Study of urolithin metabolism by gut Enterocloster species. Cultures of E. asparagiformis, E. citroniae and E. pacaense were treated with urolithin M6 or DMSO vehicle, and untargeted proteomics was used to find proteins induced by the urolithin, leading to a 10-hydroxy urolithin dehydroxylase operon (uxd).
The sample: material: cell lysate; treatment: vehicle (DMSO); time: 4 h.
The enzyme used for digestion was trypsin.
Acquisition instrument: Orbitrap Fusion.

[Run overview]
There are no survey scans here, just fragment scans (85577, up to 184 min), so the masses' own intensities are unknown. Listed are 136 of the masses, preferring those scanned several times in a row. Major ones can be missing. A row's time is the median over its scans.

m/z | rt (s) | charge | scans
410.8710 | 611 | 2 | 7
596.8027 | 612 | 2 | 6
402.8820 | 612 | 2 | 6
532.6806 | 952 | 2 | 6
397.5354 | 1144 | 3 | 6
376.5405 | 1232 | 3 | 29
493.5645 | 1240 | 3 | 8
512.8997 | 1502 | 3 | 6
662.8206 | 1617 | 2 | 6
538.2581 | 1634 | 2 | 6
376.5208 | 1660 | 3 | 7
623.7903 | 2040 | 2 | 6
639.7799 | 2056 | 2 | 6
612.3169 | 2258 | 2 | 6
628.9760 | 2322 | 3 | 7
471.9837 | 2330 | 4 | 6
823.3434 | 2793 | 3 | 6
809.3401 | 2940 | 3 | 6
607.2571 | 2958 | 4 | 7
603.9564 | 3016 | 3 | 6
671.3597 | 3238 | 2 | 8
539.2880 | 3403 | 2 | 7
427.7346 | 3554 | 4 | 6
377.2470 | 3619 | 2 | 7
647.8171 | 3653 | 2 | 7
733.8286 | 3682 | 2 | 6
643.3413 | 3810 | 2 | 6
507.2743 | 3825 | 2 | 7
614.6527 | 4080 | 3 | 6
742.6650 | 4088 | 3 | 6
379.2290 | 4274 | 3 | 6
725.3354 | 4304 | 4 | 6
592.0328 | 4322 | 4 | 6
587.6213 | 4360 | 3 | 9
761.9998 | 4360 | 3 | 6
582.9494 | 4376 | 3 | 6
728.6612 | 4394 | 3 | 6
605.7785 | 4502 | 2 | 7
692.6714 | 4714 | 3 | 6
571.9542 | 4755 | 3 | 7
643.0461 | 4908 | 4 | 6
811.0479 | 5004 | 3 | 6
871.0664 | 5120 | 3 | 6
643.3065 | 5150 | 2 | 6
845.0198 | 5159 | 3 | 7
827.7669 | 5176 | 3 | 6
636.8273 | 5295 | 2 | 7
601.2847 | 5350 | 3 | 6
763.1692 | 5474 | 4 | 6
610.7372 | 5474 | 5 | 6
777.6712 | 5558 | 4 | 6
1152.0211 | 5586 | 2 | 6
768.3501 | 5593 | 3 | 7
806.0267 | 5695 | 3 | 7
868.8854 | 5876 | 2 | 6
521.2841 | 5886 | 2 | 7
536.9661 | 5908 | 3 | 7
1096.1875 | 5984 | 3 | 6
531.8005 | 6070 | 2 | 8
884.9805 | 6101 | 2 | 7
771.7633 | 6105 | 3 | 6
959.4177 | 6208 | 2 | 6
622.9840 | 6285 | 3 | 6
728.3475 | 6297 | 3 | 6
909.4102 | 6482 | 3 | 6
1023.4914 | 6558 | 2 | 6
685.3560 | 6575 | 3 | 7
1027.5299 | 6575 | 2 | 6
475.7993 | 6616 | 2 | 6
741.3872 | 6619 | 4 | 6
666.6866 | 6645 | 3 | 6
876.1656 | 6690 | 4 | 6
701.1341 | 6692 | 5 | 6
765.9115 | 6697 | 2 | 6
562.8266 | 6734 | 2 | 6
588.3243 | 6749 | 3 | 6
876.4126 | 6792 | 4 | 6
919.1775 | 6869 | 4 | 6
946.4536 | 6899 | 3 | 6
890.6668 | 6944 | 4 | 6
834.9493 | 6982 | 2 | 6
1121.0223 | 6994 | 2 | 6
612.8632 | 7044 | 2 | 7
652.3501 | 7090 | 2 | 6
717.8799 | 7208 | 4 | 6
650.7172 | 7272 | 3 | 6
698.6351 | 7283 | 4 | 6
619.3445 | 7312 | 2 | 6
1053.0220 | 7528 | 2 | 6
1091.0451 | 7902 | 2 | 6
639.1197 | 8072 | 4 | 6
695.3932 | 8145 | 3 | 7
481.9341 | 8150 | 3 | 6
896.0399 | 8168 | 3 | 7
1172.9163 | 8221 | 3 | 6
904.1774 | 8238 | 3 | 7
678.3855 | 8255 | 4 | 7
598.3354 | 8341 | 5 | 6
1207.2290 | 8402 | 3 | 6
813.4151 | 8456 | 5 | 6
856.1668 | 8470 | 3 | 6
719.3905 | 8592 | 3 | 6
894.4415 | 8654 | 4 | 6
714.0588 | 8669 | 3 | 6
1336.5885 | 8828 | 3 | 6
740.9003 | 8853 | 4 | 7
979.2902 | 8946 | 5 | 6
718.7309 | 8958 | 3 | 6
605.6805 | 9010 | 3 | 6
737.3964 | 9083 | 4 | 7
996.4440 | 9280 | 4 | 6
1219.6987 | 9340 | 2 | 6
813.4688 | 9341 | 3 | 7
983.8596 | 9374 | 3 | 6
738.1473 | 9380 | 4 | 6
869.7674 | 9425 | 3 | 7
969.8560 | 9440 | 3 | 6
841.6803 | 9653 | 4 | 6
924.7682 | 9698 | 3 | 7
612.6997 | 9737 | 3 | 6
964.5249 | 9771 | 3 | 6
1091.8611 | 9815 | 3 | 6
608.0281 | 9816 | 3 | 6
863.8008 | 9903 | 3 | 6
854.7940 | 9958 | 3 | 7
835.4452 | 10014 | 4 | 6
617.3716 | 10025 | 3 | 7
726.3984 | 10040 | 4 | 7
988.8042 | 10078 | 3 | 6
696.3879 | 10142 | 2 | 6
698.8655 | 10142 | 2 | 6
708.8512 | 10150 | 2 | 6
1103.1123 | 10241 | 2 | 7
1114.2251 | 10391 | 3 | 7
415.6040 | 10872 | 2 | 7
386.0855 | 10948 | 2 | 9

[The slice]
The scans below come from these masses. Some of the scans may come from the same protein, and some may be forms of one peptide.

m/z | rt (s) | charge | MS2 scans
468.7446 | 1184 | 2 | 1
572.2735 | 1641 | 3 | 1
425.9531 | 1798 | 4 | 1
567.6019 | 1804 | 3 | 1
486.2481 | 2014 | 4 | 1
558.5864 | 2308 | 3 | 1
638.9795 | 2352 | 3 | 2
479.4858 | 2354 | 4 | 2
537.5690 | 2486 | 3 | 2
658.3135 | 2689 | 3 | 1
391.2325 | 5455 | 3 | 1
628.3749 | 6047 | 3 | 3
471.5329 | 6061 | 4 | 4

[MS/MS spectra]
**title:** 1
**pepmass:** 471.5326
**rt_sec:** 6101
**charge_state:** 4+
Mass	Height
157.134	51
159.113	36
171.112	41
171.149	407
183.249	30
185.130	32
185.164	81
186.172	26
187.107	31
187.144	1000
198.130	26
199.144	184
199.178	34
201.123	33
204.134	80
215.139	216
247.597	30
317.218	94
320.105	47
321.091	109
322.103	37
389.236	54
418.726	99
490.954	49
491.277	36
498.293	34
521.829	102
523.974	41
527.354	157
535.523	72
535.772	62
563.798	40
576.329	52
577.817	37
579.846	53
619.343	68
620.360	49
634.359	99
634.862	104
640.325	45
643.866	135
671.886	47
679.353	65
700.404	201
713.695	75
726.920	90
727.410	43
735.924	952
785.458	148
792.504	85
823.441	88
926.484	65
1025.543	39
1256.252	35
Peptide matches: {"TIVVAIEDHIKHPLIGK": "99%"}
Peak labels:
- 157.134: AI-CO internal
- 159.113: y3++
- 171.112: VA internal
- 171.149: VV-CO internal
- 185.130: AI internal
- 187.107: y2-NH3+
- 187.144: a2+
- 199.144: VV internal
- 204.134: y2+
- 215.139: b2+
- 317.218: y3+
- 490.954: y13+++
- 521.829: y9++
- 523.974: y14+++
- 527.354: y5+
- 634.862: y11-H2O++
- 643.866: y11++
- 700.404: y12++
- 726.920: y13-H2O++
- 727.410: b13++
- 735.924: y13++
- 785.458: y14++
- 792.504: y7+

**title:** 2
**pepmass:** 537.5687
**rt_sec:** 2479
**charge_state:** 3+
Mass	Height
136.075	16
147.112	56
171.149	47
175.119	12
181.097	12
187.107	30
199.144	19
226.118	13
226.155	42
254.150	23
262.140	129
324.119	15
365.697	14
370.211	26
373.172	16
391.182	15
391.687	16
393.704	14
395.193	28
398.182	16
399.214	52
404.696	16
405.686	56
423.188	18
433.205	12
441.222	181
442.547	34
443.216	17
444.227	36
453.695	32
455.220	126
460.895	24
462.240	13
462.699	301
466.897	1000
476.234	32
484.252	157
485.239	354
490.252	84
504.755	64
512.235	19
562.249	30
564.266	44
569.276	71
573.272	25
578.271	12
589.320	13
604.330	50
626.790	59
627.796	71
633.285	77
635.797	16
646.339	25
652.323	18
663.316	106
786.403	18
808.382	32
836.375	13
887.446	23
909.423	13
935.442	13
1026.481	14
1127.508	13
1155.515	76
Peptide matches: no confident match

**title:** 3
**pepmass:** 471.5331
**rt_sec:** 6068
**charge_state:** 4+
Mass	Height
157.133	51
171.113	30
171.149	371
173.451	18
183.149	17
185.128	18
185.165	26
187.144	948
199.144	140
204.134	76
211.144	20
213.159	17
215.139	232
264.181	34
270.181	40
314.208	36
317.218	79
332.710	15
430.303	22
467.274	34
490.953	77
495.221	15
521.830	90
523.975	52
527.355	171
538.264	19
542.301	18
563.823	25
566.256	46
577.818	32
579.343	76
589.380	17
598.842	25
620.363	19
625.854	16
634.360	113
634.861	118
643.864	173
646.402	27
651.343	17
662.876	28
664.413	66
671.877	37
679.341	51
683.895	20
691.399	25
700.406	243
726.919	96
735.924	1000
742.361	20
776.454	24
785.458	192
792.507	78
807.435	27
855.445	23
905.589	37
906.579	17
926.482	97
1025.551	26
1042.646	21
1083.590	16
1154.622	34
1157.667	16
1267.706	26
Same precursor as scan 1. Recurring here: scan 1's y7+, y9++, y11++, y12++, y13++, y13+++, y14++ and y14+++.
Peptide matches: {"TIVVAIEDHIKHPLIGK": "99%"}
Peak labels:
- 157.133: AI-CO internal
- 171.113: VA internal
- 171.149: VV-CO internal
- 183.149: PL-CO internal
- 185.128: AI internal
- 185.165: IV-CO internal
- 187.144: a2+
- 199.144: VV internal
- 204.134: y2+
- 211.144: PL internal
- 213.159: IV internal
- 215.139: b2+
- 264.181: y5++
- 270.181: VVA internal
- 314.208: b3+
- 317.218: y3+
- 332.710: y6++
- 430.303: y4+
- 467.274: y12+++
- 490.953: y13+++
- 495.221: IEDH internal
- 521.830: y9++
- 523.975: y14+++
- 527.355: y5+
- 579.343: y10++
- 634.861: y11-H2O++
- 643.864: y11++
- 664.413: y6+
- 691.399: y12-H2O++
- 700.406: y12++
- 726.919: y13-H2O++
- 735.924: y13++
- 776.454: y14-H2O++
- 785.458: y14++
- 792.507: y7+
- 905.589: y8+
- 1042.646: y9+
- 1157.667: y10+

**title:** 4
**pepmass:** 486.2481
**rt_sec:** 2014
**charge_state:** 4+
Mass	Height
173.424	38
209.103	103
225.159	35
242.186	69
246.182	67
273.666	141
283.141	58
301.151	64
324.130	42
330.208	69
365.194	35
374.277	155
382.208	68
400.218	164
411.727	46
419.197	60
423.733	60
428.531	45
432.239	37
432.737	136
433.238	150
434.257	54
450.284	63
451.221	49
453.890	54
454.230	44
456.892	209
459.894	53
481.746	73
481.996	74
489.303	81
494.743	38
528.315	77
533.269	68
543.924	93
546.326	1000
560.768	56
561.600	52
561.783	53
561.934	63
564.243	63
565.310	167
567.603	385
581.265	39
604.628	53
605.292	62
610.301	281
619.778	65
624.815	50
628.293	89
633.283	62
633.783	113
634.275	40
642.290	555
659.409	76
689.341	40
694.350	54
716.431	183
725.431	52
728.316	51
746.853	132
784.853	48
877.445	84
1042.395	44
Peptide matches: {"LKAHDEKNEC[+58.0055]GIGDKVK": "40%"}
Peak labels:
- 209.103: AH internal
- 225.159: b2-NH3+
- 242.186: b2+
- 246.182: y2+
- 273.666: y5++
- 301.151: GDK internal
- 324.130: AHD internal
- 330.208: y6++
- 374.277: y3+
- 400.218: GDKV internal
- 411.727: b7++
- 428.531: b11+++
- 450.284: b4+
- 459.894: y12+++
- 481.746: parent-H2O++++
- 481.996: parent-NH3++++
- 489.303: y4+
- 494.743: y9-H2O++
- 528.315: y5-H2O+
- 533.269: b9++
- 543.924: y14+++
- 546.326: y5+
- 560.768: y10++
- 565.310: b5+
- 567.603: y15+++
- 610.301: y16+++
- 624.815: y11++
- 633.283: b11-H2O++
- 642.290: b11++
- 659.409: y6+
- 689.341: y12++
- 694.350: b6+
- 716.431: y7+
- 746.853: y13++
- 784.853: b14++
- 877.445: y8+

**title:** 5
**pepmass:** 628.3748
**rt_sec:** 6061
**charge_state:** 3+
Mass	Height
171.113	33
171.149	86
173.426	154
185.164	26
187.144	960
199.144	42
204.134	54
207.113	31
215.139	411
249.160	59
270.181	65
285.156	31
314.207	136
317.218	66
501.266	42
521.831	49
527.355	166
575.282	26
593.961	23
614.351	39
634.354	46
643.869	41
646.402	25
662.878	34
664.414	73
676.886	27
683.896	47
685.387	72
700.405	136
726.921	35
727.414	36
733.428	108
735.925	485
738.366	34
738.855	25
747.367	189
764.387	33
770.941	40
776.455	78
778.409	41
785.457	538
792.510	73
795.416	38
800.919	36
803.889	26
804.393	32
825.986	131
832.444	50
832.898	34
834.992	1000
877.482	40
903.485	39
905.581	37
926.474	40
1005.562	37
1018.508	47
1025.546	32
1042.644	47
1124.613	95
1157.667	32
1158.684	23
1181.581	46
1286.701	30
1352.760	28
The same neutral mass as scan 3, at another charge and at about the same time. Shared peaks include scan 3's y7+, y9+, y9++, y10+, y11++, y12++, y13++ and y14++.
Peptide matches: {"TIVVAIEDHIKHPLIGK": "99%"}
Peak labels:
- 171.113: VA internal
- 171.149: VV-CO internal
- 187.144: a2+
- 199.144: VV internal
- 204.134: y2+
- 215.139: b2+
- 270.181: VVA internal
- 314.207: b3+
- 317.218: y3+
- 521.831: y9++
- 527.355: y5+
- 643.869: y11++
- 664.414: y6+
- 700.405: y12++
- 726.921: y13-H2O++
- 727.414: b13++
- 735.925: y13++
- 776.455: y14-H2O++
- 785.457: y14++
- 792.510: y7+
- 825.986: y15-H2O++
- 834.992: y15++
- 1042.644: y9+
- 1157.667: y10+

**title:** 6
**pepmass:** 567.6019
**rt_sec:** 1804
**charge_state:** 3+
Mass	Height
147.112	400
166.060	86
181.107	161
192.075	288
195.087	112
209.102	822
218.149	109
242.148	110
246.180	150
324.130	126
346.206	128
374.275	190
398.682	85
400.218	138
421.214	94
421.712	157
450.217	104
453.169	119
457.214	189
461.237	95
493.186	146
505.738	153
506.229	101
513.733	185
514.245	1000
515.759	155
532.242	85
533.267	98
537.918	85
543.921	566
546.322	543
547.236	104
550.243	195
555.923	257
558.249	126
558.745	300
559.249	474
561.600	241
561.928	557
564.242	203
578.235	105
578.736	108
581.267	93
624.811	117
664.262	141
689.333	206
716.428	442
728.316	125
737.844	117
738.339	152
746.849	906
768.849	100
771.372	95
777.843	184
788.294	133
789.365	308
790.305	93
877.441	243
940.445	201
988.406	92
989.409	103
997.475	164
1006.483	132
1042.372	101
Peptide matches: {"AHDEKNEC[+58.0055]GIGDKVK": "90%"}
Peak labels:
- 147.112: y1+
- 181.107: a2+
- 209.102: b2+
- 246.180: y2+
- 324.130: b3+
- 374.275: y3+
- 400.218: GDKV internal
- 453.169: b4+
- 493.186: b8++
- 543.921: y14+++
- 546.322: y5+
- 561.600: parent-H2O+++
- 561.928: parent-NH3+++
- 564.242: b5-NH3+
- 578.235: b10++
- 578.736: b10++ iso1
- 581.267: b5+
- 624.811: y11++
- 664.262: b12++
- 689.333: y12++
- 716.428: y7+
- 728.316: b13++
- 737.844: y13-H2O++
- 738.339: y13-NH3++
- 746.849: y13++
- 777.843: b14++
- 877.441: y8+
- 1006.483: y9+
- 1042.372: b9+

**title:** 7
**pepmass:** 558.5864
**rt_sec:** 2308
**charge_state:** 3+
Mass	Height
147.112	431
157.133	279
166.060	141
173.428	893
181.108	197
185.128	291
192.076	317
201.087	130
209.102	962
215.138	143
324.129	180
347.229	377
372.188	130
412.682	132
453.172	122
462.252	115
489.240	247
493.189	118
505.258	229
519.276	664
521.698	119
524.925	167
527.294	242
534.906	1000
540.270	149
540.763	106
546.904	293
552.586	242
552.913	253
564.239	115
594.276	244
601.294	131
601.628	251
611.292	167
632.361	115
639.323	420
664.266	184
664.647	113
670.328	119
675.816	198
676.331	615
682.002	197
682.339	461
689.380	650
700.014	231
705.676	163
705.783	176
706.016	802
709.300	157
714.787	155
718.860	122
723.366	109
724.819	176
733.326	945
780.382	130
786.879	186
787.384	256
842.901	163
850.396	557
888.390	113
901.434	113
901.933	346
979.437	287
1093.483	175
Peptide matches: {"AHDEKNEC[+58.0055]GIGDTVK": "90%"}
Peak labels:
- 147.112: y1+
- 181.108: a2+
- 209.102: b2+
- 324.129: b3+
- 347.229: y3+
- 372.188: EKN internal
- 412.682: b7++
- 453.172: b4+
- 462.252: y4+
- 493.189: b8++
- 519.276: y5+
- 521.698: b9++
- 534.906: y14+++
- 552.586: parent-H2O+++
- 552.913: parent-NH3+++
- 564.239: b5-NH3+
- 611.292: y11++
- 632.361: y6+
- 664.266: b12++
- 675.816: y12++
- 689.380: y7+
- 705.783: b13-H2O++
- 714.787: b13++
- 724.819: y13-NH3++
- 733.326: y13++
- 850.396: y8+
- 979.437: y9+
- 1093.483: y10+

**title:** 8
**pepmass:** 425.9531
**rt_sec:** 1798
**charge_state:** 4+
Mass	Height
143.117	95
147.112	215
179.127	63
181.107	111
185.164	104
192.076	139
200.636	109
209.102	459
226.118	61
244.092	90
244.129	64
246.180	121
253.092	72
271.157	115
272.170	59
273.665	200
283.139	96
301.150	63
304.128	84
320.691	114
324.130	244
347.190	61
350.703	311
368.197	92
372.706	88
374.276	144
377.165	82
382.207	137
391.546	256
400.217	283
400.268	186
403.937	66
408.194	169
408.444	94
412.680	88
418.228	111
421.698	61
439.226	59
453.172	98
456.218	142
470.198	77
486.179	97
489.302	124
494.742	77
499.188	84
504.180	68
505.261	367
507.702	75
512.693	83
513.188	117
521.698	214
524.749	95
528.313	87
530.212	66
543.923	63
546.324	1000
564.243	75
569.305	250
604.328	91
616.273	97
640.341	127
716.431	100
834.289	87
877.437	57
Same neutral mass as scan 6, in a different charge state and at about the same time. Recurring here: that scan's b4+, y1+, y2+, y3+, y5+, y7+, y8+ and y14+++.
Peptide matches: {"AHDEKNEC[+58.0055]GIGDKVK": "90%"}
Peak labels:
- 147.112: y1+
- 179.127: y3-NH3++
- 181.107: a2+
- 209.102: b2+
- 244.092: NE internal
- 244.129: DK internal
- 246.180: y2+
- 253.092: HD internal
- 273.665: y5++
- 301.150: GDK internal
- 324.130: b3+
- 374.276: y3+
- 400.217: GDKV internal
- 408.194: y14++++
- 408.444: y14++++ iso1
- 412.680: b7++
- 421.698: parent-NH3++++
- 439.226: y8++
- 453.172: b4+
- 489.302: y4+
- 494.742: y9-H2O++
- 512.693: b9-H2O++
- 513.188: b9-NH3++
- 521.698: b9++
- 528.313: y5-H2O+
- 543.923: y14+++
- 546.324: y5+
- 564.243: b5-NH3+
- 716.431: y7+
- 877.437: y8+

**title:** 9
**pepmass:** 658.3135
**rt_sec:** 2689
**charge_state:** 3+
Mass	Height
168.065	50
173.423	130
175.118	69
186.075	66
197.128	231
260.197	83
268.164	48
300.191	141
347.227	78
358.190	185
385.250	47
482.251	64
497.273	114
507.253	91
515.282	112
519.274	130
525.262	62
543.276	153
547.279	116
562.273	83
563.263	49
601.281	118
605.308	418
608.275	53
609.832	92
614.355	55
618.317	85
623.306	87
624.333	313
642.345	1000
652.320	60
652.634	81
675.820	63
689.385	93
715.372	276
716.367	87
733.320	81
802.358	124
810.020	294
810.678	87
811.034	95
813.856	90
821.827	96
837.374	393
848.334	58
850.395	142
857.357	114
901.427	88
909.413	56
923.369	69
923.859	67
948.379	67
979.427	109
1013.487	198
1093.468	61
Peptide matches: {"LK[+58.0055]AHDEKNEC[+58.0055]GIGDTVK": "40%"}
Peak labels:
- 300.191: b2+
- 347.227: y3+
- 519.274: y5+
- 562.273: b9++
- 605.308: b5-H2O+
- 614.355: y6-H2O+
- 623.306: b5+
- 652.320: parent-H2O+++
- 652.634: parent-NH3+++
- 675.820: y12++
- 689.385: y7+
- 733.320: y13++
- 813.856: b14++
- 837.374: y15++
- 850.395: y8+
- 979.427: y9+
- 1093.468: y10+

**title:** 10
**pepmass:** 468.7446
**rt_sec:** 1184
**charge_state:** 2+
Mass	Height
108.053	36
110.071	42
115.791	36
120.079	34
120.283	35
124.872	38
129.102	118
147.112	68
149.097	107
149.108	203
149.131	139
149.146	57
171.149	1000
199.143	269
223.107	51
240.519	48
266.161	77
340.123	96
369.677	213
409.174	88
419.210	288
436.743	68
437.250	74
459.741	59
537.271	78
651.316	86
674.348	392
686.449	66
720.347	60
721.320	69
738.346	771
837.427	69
Peptide matches: {"VVSNKM[Oxidation]DK": "99%"}
Peak labels:
- 129.102: y1-H2O+
- 147.112: y1+
- 171.149: a2+
- 199.143: b2+
- 369.677: y6++
- 409.174: y3+
- 419.210: y7++
- 436.743: parent-CH4SO++
- 459.741: parent-H2O++
- 537.271: y4+
- 651.316: y5+
- 674.348: y6-CH4SO+
- 720.347: y6-H2O+
- 721.320: y6-NH3+
- 738.346: y6+
- 837.427: y7+

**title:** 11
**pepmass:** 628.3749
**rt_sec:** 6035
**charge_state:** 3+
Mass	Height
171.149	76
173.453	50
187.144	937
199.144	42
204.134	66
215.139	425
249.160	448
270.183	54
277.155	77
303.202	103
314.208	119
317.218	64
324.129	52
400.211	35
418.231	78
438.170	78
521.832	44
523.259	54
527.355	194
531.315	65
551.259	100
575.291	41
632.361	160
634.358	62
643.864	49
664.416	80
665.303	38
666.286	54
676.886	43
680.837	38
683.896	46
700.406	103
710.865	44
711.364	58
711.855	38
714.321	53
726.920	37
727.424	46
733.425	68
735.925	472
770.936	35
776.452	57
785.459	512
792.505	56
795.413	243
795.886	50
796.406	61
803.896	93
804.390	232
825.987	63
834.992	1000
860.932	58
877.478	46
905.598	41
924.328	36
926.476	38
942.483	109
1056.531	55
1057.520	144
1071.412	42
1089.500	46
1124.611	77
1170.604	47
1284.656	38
Same precursor as scan 5 and at about the same time. The peaks in common include scan 5's y6+, y7+, y9++, y11++, y12++, y13++, y14++ and y15++.
Peptide matches: {"TIVVAIEDHIKHPLIGK": "99%"}
Peak labels:
- 171.149: VV-CO internal
- 187.144: a2+
- 199.144: VV internal
- 204.134: y2+
- 215.139: b2+
- 270.183: VVA internal
- 314.208: b3+
- 317.218: y3+
- 521.832: y9++
- 527.355: y5+
- 643.864: y11++
- 664.416: y6+
- 700.406: y12++
- 726.920: y13-H2O++
- 727.424: y13-H2O++ iso1
- 735.925: y13++
- 776.452: y14-H2O++
- 785.459: y14++
- 792.505: y7+
- 825.987: y15-H2O++
- 834.992: y15++
- 905.598: y8+
Further peaks fit a co-eluting peptide: YIADHNINFYTIDGVK (3+), giving b2+ 277.155, y3+ 303.202, y4+ 418.231, y5+ 531.315, y6+ 632.361, b6+ 714.321, y9+ 1056.531

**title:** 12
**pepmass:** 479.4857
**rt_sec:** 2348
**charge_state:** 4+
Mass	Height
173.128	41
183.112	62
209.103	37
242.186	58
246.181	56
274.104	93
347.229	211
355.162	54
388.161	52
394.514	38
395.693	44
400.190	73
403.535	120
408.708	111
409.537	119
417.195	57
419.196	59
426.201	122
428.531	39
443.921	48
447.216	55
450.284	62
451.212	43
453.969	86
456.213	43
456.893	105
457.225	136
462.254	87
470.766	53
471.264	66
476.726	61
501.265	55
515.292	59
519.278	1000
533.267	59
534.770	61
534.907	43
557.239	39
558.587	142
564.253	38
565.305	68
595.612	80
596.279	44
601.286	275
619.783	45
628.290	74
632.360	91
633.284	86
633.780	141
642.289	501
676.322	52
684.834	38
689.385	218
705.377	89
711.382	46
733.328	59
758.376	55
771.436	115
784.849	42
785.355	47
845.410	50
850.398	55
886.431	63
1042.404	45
Against scan 7, the neutral mass is about 241.18 Da heavier. Shared peaks include that scan's y3+, y4+, y5+, y6+, y7+, y8+, y13++ and y14+++. Moved by the same mass, divided by the ion's charge: scan 7's b2+ to 450.284 (b4+ here), b3+ to 565.305 (b5+ here), b7++ to 533.267 (b9++ here), b9++ to 642.289 (b11++ here), b12++ to 784.849 (b14++ here).
Peptide matches: {"LKAHDEKNEC[+58.0055]GIGDTVK": "90%"}
Peak labels:
- 209.103: AH internal
- 242.186: b2+
- 246.181: y2+
- 274.104: GDT internal
- 347.229: y3+
- 417.195: y8-NH3++
- 428.531: b11+++
- 450.284: b4+
- 451.212: y16++++
- 462.254: y4+
- 501.265: y5-H2O+
- 519.278: y5+
- 533.267: b9++
- 534.907: y14+++
- 558.587: y15+++
- 565.305: b5+
- 601.286: y16+++
- 632.360: y6+
- 633.284: b11-H2O++
- 633.780: b11-NH3++
- 642.289: b11++
- 689.385: y7+
- 733.328: y13++
- 784.849: b14++
- 785.355: b14++ iso1
- 850.398: y8+
Further peaks fit a co-eluting peptide: ISNESPVGR (2+), giving y5+ 515.292, b6+ 628.290, y7+ 758.376, y8+ 845.410

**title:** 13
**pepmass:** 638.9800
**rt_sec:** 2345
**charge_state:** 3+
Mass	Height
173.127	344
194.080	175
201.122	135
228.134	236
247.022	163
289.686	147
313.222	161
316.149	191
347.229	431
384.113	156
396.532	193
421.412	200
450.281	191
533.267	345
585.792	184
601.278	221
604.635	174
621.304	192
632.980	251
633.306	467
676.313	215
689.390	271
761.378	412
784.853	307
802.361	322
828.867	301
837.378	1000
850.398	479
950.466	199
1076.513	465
Same neutral mass as scan 12, in a different charge state and at about the same time. Recurring here: that scan's b4+, b9++, b14++, y3+, y7+ and y8+.
Peptide matches: {"LKAHDEKNEC[+58.0055]GIGDTVK": "90%"}
Peak labels:
- 173.127: TV-CO internal
- 201.122: TV internal
- 228.134: GIG internal
- 313.222: b3+
- 316.149: DTV internal
- 347.229: y3+
- 450.281: b4+
- 533.267: b9++
- 632.980: parent-H2O+++
- 633.306: parent-NH3+++
- 689.390: y7+
- 784.853: b14++
- 828.867: y15-NH3++
- 837.378: y15++
- 850.398: y8+

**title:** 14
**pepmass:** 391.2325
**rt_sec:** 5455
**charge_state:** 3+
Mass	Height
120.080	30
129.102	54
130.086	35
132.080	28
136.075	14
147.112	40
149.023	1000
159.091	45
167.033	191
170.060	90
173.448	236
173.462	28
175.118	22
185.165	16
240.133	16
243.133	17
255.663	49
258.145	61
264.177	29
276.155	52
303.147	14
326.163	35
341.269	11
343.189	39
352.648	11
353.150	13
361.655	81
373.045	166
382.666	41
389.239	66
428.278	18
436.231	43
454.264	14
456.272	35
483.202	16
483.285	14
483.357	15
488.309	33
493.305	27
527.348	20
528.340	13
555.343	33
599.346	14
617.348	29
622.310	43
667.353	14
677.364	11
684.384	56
Peptide matches: {"WRLVEVIEK": "99%"}
Peak labels:
- 129.102: y1-H2O+
- 130.086: y1-NH3+
- 147.112: y1+
- 159.091: immonium W
- 258.145: y2-H2O+
- 276.155: y2+
- 326.163: b2-NH3+
- 343.189: b2+
- 389.239: y3+
- 428.278: a3+
- 456.272: b3+
- 488.309: y4+
- 493.305: y8++
- 527.348: a4+
- 555.343: b4+
- 599.346: y5-H2O+
- 617.348: y5+
- 667.353: b5-NH3+
- 684.384: b5+

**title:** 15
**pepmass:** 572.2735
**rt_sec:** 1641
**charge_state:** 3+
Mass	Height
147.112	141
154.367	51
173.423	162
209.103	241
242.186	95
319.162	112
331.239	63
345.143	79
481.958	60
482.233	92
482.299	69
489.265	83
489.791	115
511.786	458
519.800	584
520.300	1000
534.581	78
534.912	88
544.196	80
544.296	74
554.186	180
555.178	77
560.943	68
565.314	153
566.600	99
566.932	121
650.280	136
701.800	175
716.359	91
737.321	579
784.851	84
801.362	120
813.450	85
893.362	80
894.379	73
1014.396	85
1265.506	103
Peptide matches: {"LKAHDEKNEC[+58.0055]GIGDK": "90%"}
Peak labels:
- 147.112: y1+
- 242.186: b2+
- 319.162: y3+
- 489.265: y5+
- 534.581: y14+++
- 534.912: y14+++ iso1
- 565.314: b5+
- 566.600: parent-NH3+++
- 566.932: parent-NH3+++ iso1
- 650.280: y6+
- 701.800: y12++
- 737.321: y13++
- 784.851: b14++
- 801.362: y14++
- 893.362: y8+

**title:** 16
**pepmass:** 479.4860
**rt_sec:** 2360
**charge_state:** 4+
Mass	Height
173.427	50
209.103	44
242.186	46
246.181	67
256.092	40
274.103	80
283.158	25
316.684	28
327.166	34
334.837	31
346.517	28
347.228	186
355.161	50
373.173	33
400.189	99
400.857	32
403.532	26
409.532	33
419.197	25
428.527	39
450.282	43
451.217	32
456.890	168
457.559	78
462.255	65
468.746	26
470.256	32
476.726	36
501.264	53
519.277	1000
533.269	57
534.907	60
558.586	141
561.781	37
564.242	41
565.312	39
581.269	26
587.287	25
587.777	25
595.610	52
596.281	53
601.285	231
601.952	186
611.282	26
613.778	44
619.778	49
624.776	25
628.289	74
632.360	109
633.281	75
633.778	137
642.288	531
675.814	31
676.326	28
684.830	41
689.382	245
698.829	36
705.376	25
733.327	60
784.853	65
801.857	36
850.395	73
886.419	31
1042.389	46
Same precursor as scan 12 and at about the same time. Recurring here: scan 12's y6+, y7+, y8+, y13++, y14+++, y15+++, y16+++ and y16++++.
Peptide matches: {"LKAHDEKNEC[+58.0055]GIGDTVK": "90%"}
Peak labels:
- 209.103: AH internal
- 242.186: b2+
- 246.181: y2+
- 256.092: GDT-H2O internal
- 274.103: GDT internal
- 283.158: b5++
- 316.684: y6++
- 347.228: y3+
- 355.161: DEK-H2O internal
- 373.173: DEK internal
- 428.527: b11+++
- 450.282: b4+
- 451.217: y16++++
- 462.255: y4+
- 468.746: b8++
- 501.264: y5-H2O+
- 519.277: y5+
- 533.269: b9++
- 534.907: y14+++
- 558.586: y15+++
- 565.312: b5+
- 601.285: y16+++
- 613.778: b10++
- 632.360: y6+
- 633.281: b11-H2O++
- 633.778: b11-NH3++
- 642.288: b11++
- 675.814: y12++
- 689.382: y7+
- 698.829: b12++
- 733.327: y13++
- 784.853: b14++
- 801.857: y14++
- 850.395: y8+

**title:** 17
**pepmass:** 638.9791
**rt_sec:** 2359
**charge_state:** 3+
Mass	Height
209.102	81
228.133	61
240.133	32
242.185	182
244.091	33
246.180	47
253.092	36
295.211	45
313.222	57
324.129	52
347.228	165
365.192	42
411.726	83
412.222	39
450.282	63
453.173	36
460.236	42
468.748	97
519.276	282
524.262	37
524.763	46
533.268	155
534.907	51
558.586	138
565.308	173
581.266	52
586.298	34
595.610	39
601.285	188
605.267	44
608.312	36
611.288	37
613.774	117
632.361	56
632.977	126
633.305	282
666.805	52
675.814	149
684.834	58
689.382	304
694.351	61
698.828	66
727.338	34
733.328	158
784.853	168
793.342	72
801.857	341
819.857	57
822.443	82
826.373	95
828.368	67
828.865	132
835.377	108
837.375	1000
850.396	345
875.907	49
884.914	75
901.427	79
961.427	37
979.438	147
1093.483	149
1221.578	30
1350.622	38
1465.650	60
Same neutral mass as scan 16, at another charge and at about the same time. Shared peaks include that scan's y7+, y8+, y12++, y13++, y14++, y14+++, y15+++ and y16+++.
Peptide matches: {"LKAHDEKNEC[+58.0055]GIGDTVK": "90%"}
Peak labels:
- 209.102: AH internal
- 228.133: GIG internal
- 242.185: b2+
- 244.091: NE internal
- 246.180: y2+
- 253.092: HD internal
- 295.211: b3-H2O+
- 313.222: b3+
- 324.129: AHD internal
- 347.228: y3+
- 411.726: b7++
- 450.282: b4+
- 453.173: AHDE internal
- 460.236: b8-NH3++
- 468.748: b8++
- 519.276: y5+
- 524.262: b9-H2O++
- 524.763: b9-H2O++ iso1
- 533.268: b9++
- 534.907: y14+++
- 558.586: y15+++
- 565.308: b5+
- 601.285: y16+++
- 605.267: b10-NH3++
- 611.288: y11++
- 613.774: b10++
- 632.361: y6+
- 632.977: parent-H2O+++
- 633.305: parent-NH3+++
- 666.805: y12-H2O++
- 675.814: y12++
- 689.382: y7+
- 694.351: b6+
- 698.828: b12++
- 727.338: b13++
- 733.328: y13++
- 784.853: b14++
- 793.342: y14-NH3++
- 801.857: y14++
- 822.443: b7+
- 826.373: b15-H2O++
- 828.368: y15-H2O++
- 828.865: y15-NH3++
- 835.377: b15++
- 837.375: y15++
- 850.396: y8+
- 875.907: b16-H2O++
- 884.914: b16++
- 901.427: y16++
- 961.427: y9-H2O+
- 979.438: y9+
- 1093.483: y10+
- 1221.578: y11+
- 1350.622: y12+
- 1465.650: y13+

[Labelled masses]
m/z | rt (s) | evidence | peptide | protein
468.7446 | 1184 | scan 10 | VVSNKM[Oxidation]DK | rpsQ
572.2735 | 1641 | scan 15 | LKAHDEKNEC[+58.0055]GIGDK | rpsQ
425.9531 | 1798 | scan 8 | AHDEKNEC[+58.0055]GIGDKVK | rpsQ
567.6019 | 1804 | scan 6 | AHDEKNEC[+58.0055]GIGDKVK | rpsQ
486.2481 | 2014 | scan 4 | LKAHDEKNEC[+58.0055]GIGDKVK (only a guess) | rpsQ, if the peptide is right
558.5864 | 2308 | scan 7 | AHDEKNEC[+58.0055]GIGDTVK | a variant or close relative of rpsQ
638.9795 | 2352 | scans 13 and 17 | LKAHDEKNEC[+58.0055]GIGDTVK | a variant or close relative of rpsQ
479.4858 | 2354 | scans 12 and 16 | LKAHDEKNEC[+58.0055]GIGDTVK | a variant or close relative of rpsQ
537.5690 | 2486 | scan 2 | not assigned | -
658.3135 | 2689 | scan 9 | LK[+58.0055]AHDEKNEC[+58.0055]GIGDTVK (only a guess) | a variant or close relative of rpsQ, if the peptide is right
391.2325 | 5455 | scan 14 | WRLVEVIEK | rpsQ
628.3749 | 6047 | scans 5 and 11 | TIVVAIEDHIKHPLIGK | rpsQ
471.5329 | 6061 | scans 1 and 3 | TIVVAIEDHIKHPLIGK | rpsQ

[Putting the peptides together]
- Scans 1, 3, 5, 6, 7, 8, 10, 11, 12, 13, 14, 15, 16 and 17: 7 peptides of Small ribosomal subunit protein uS17 (rpsQ, A0ABV1D8T2, Enterocloster hominis) or of its close relatives. Scans 4 and 9 may belong here too.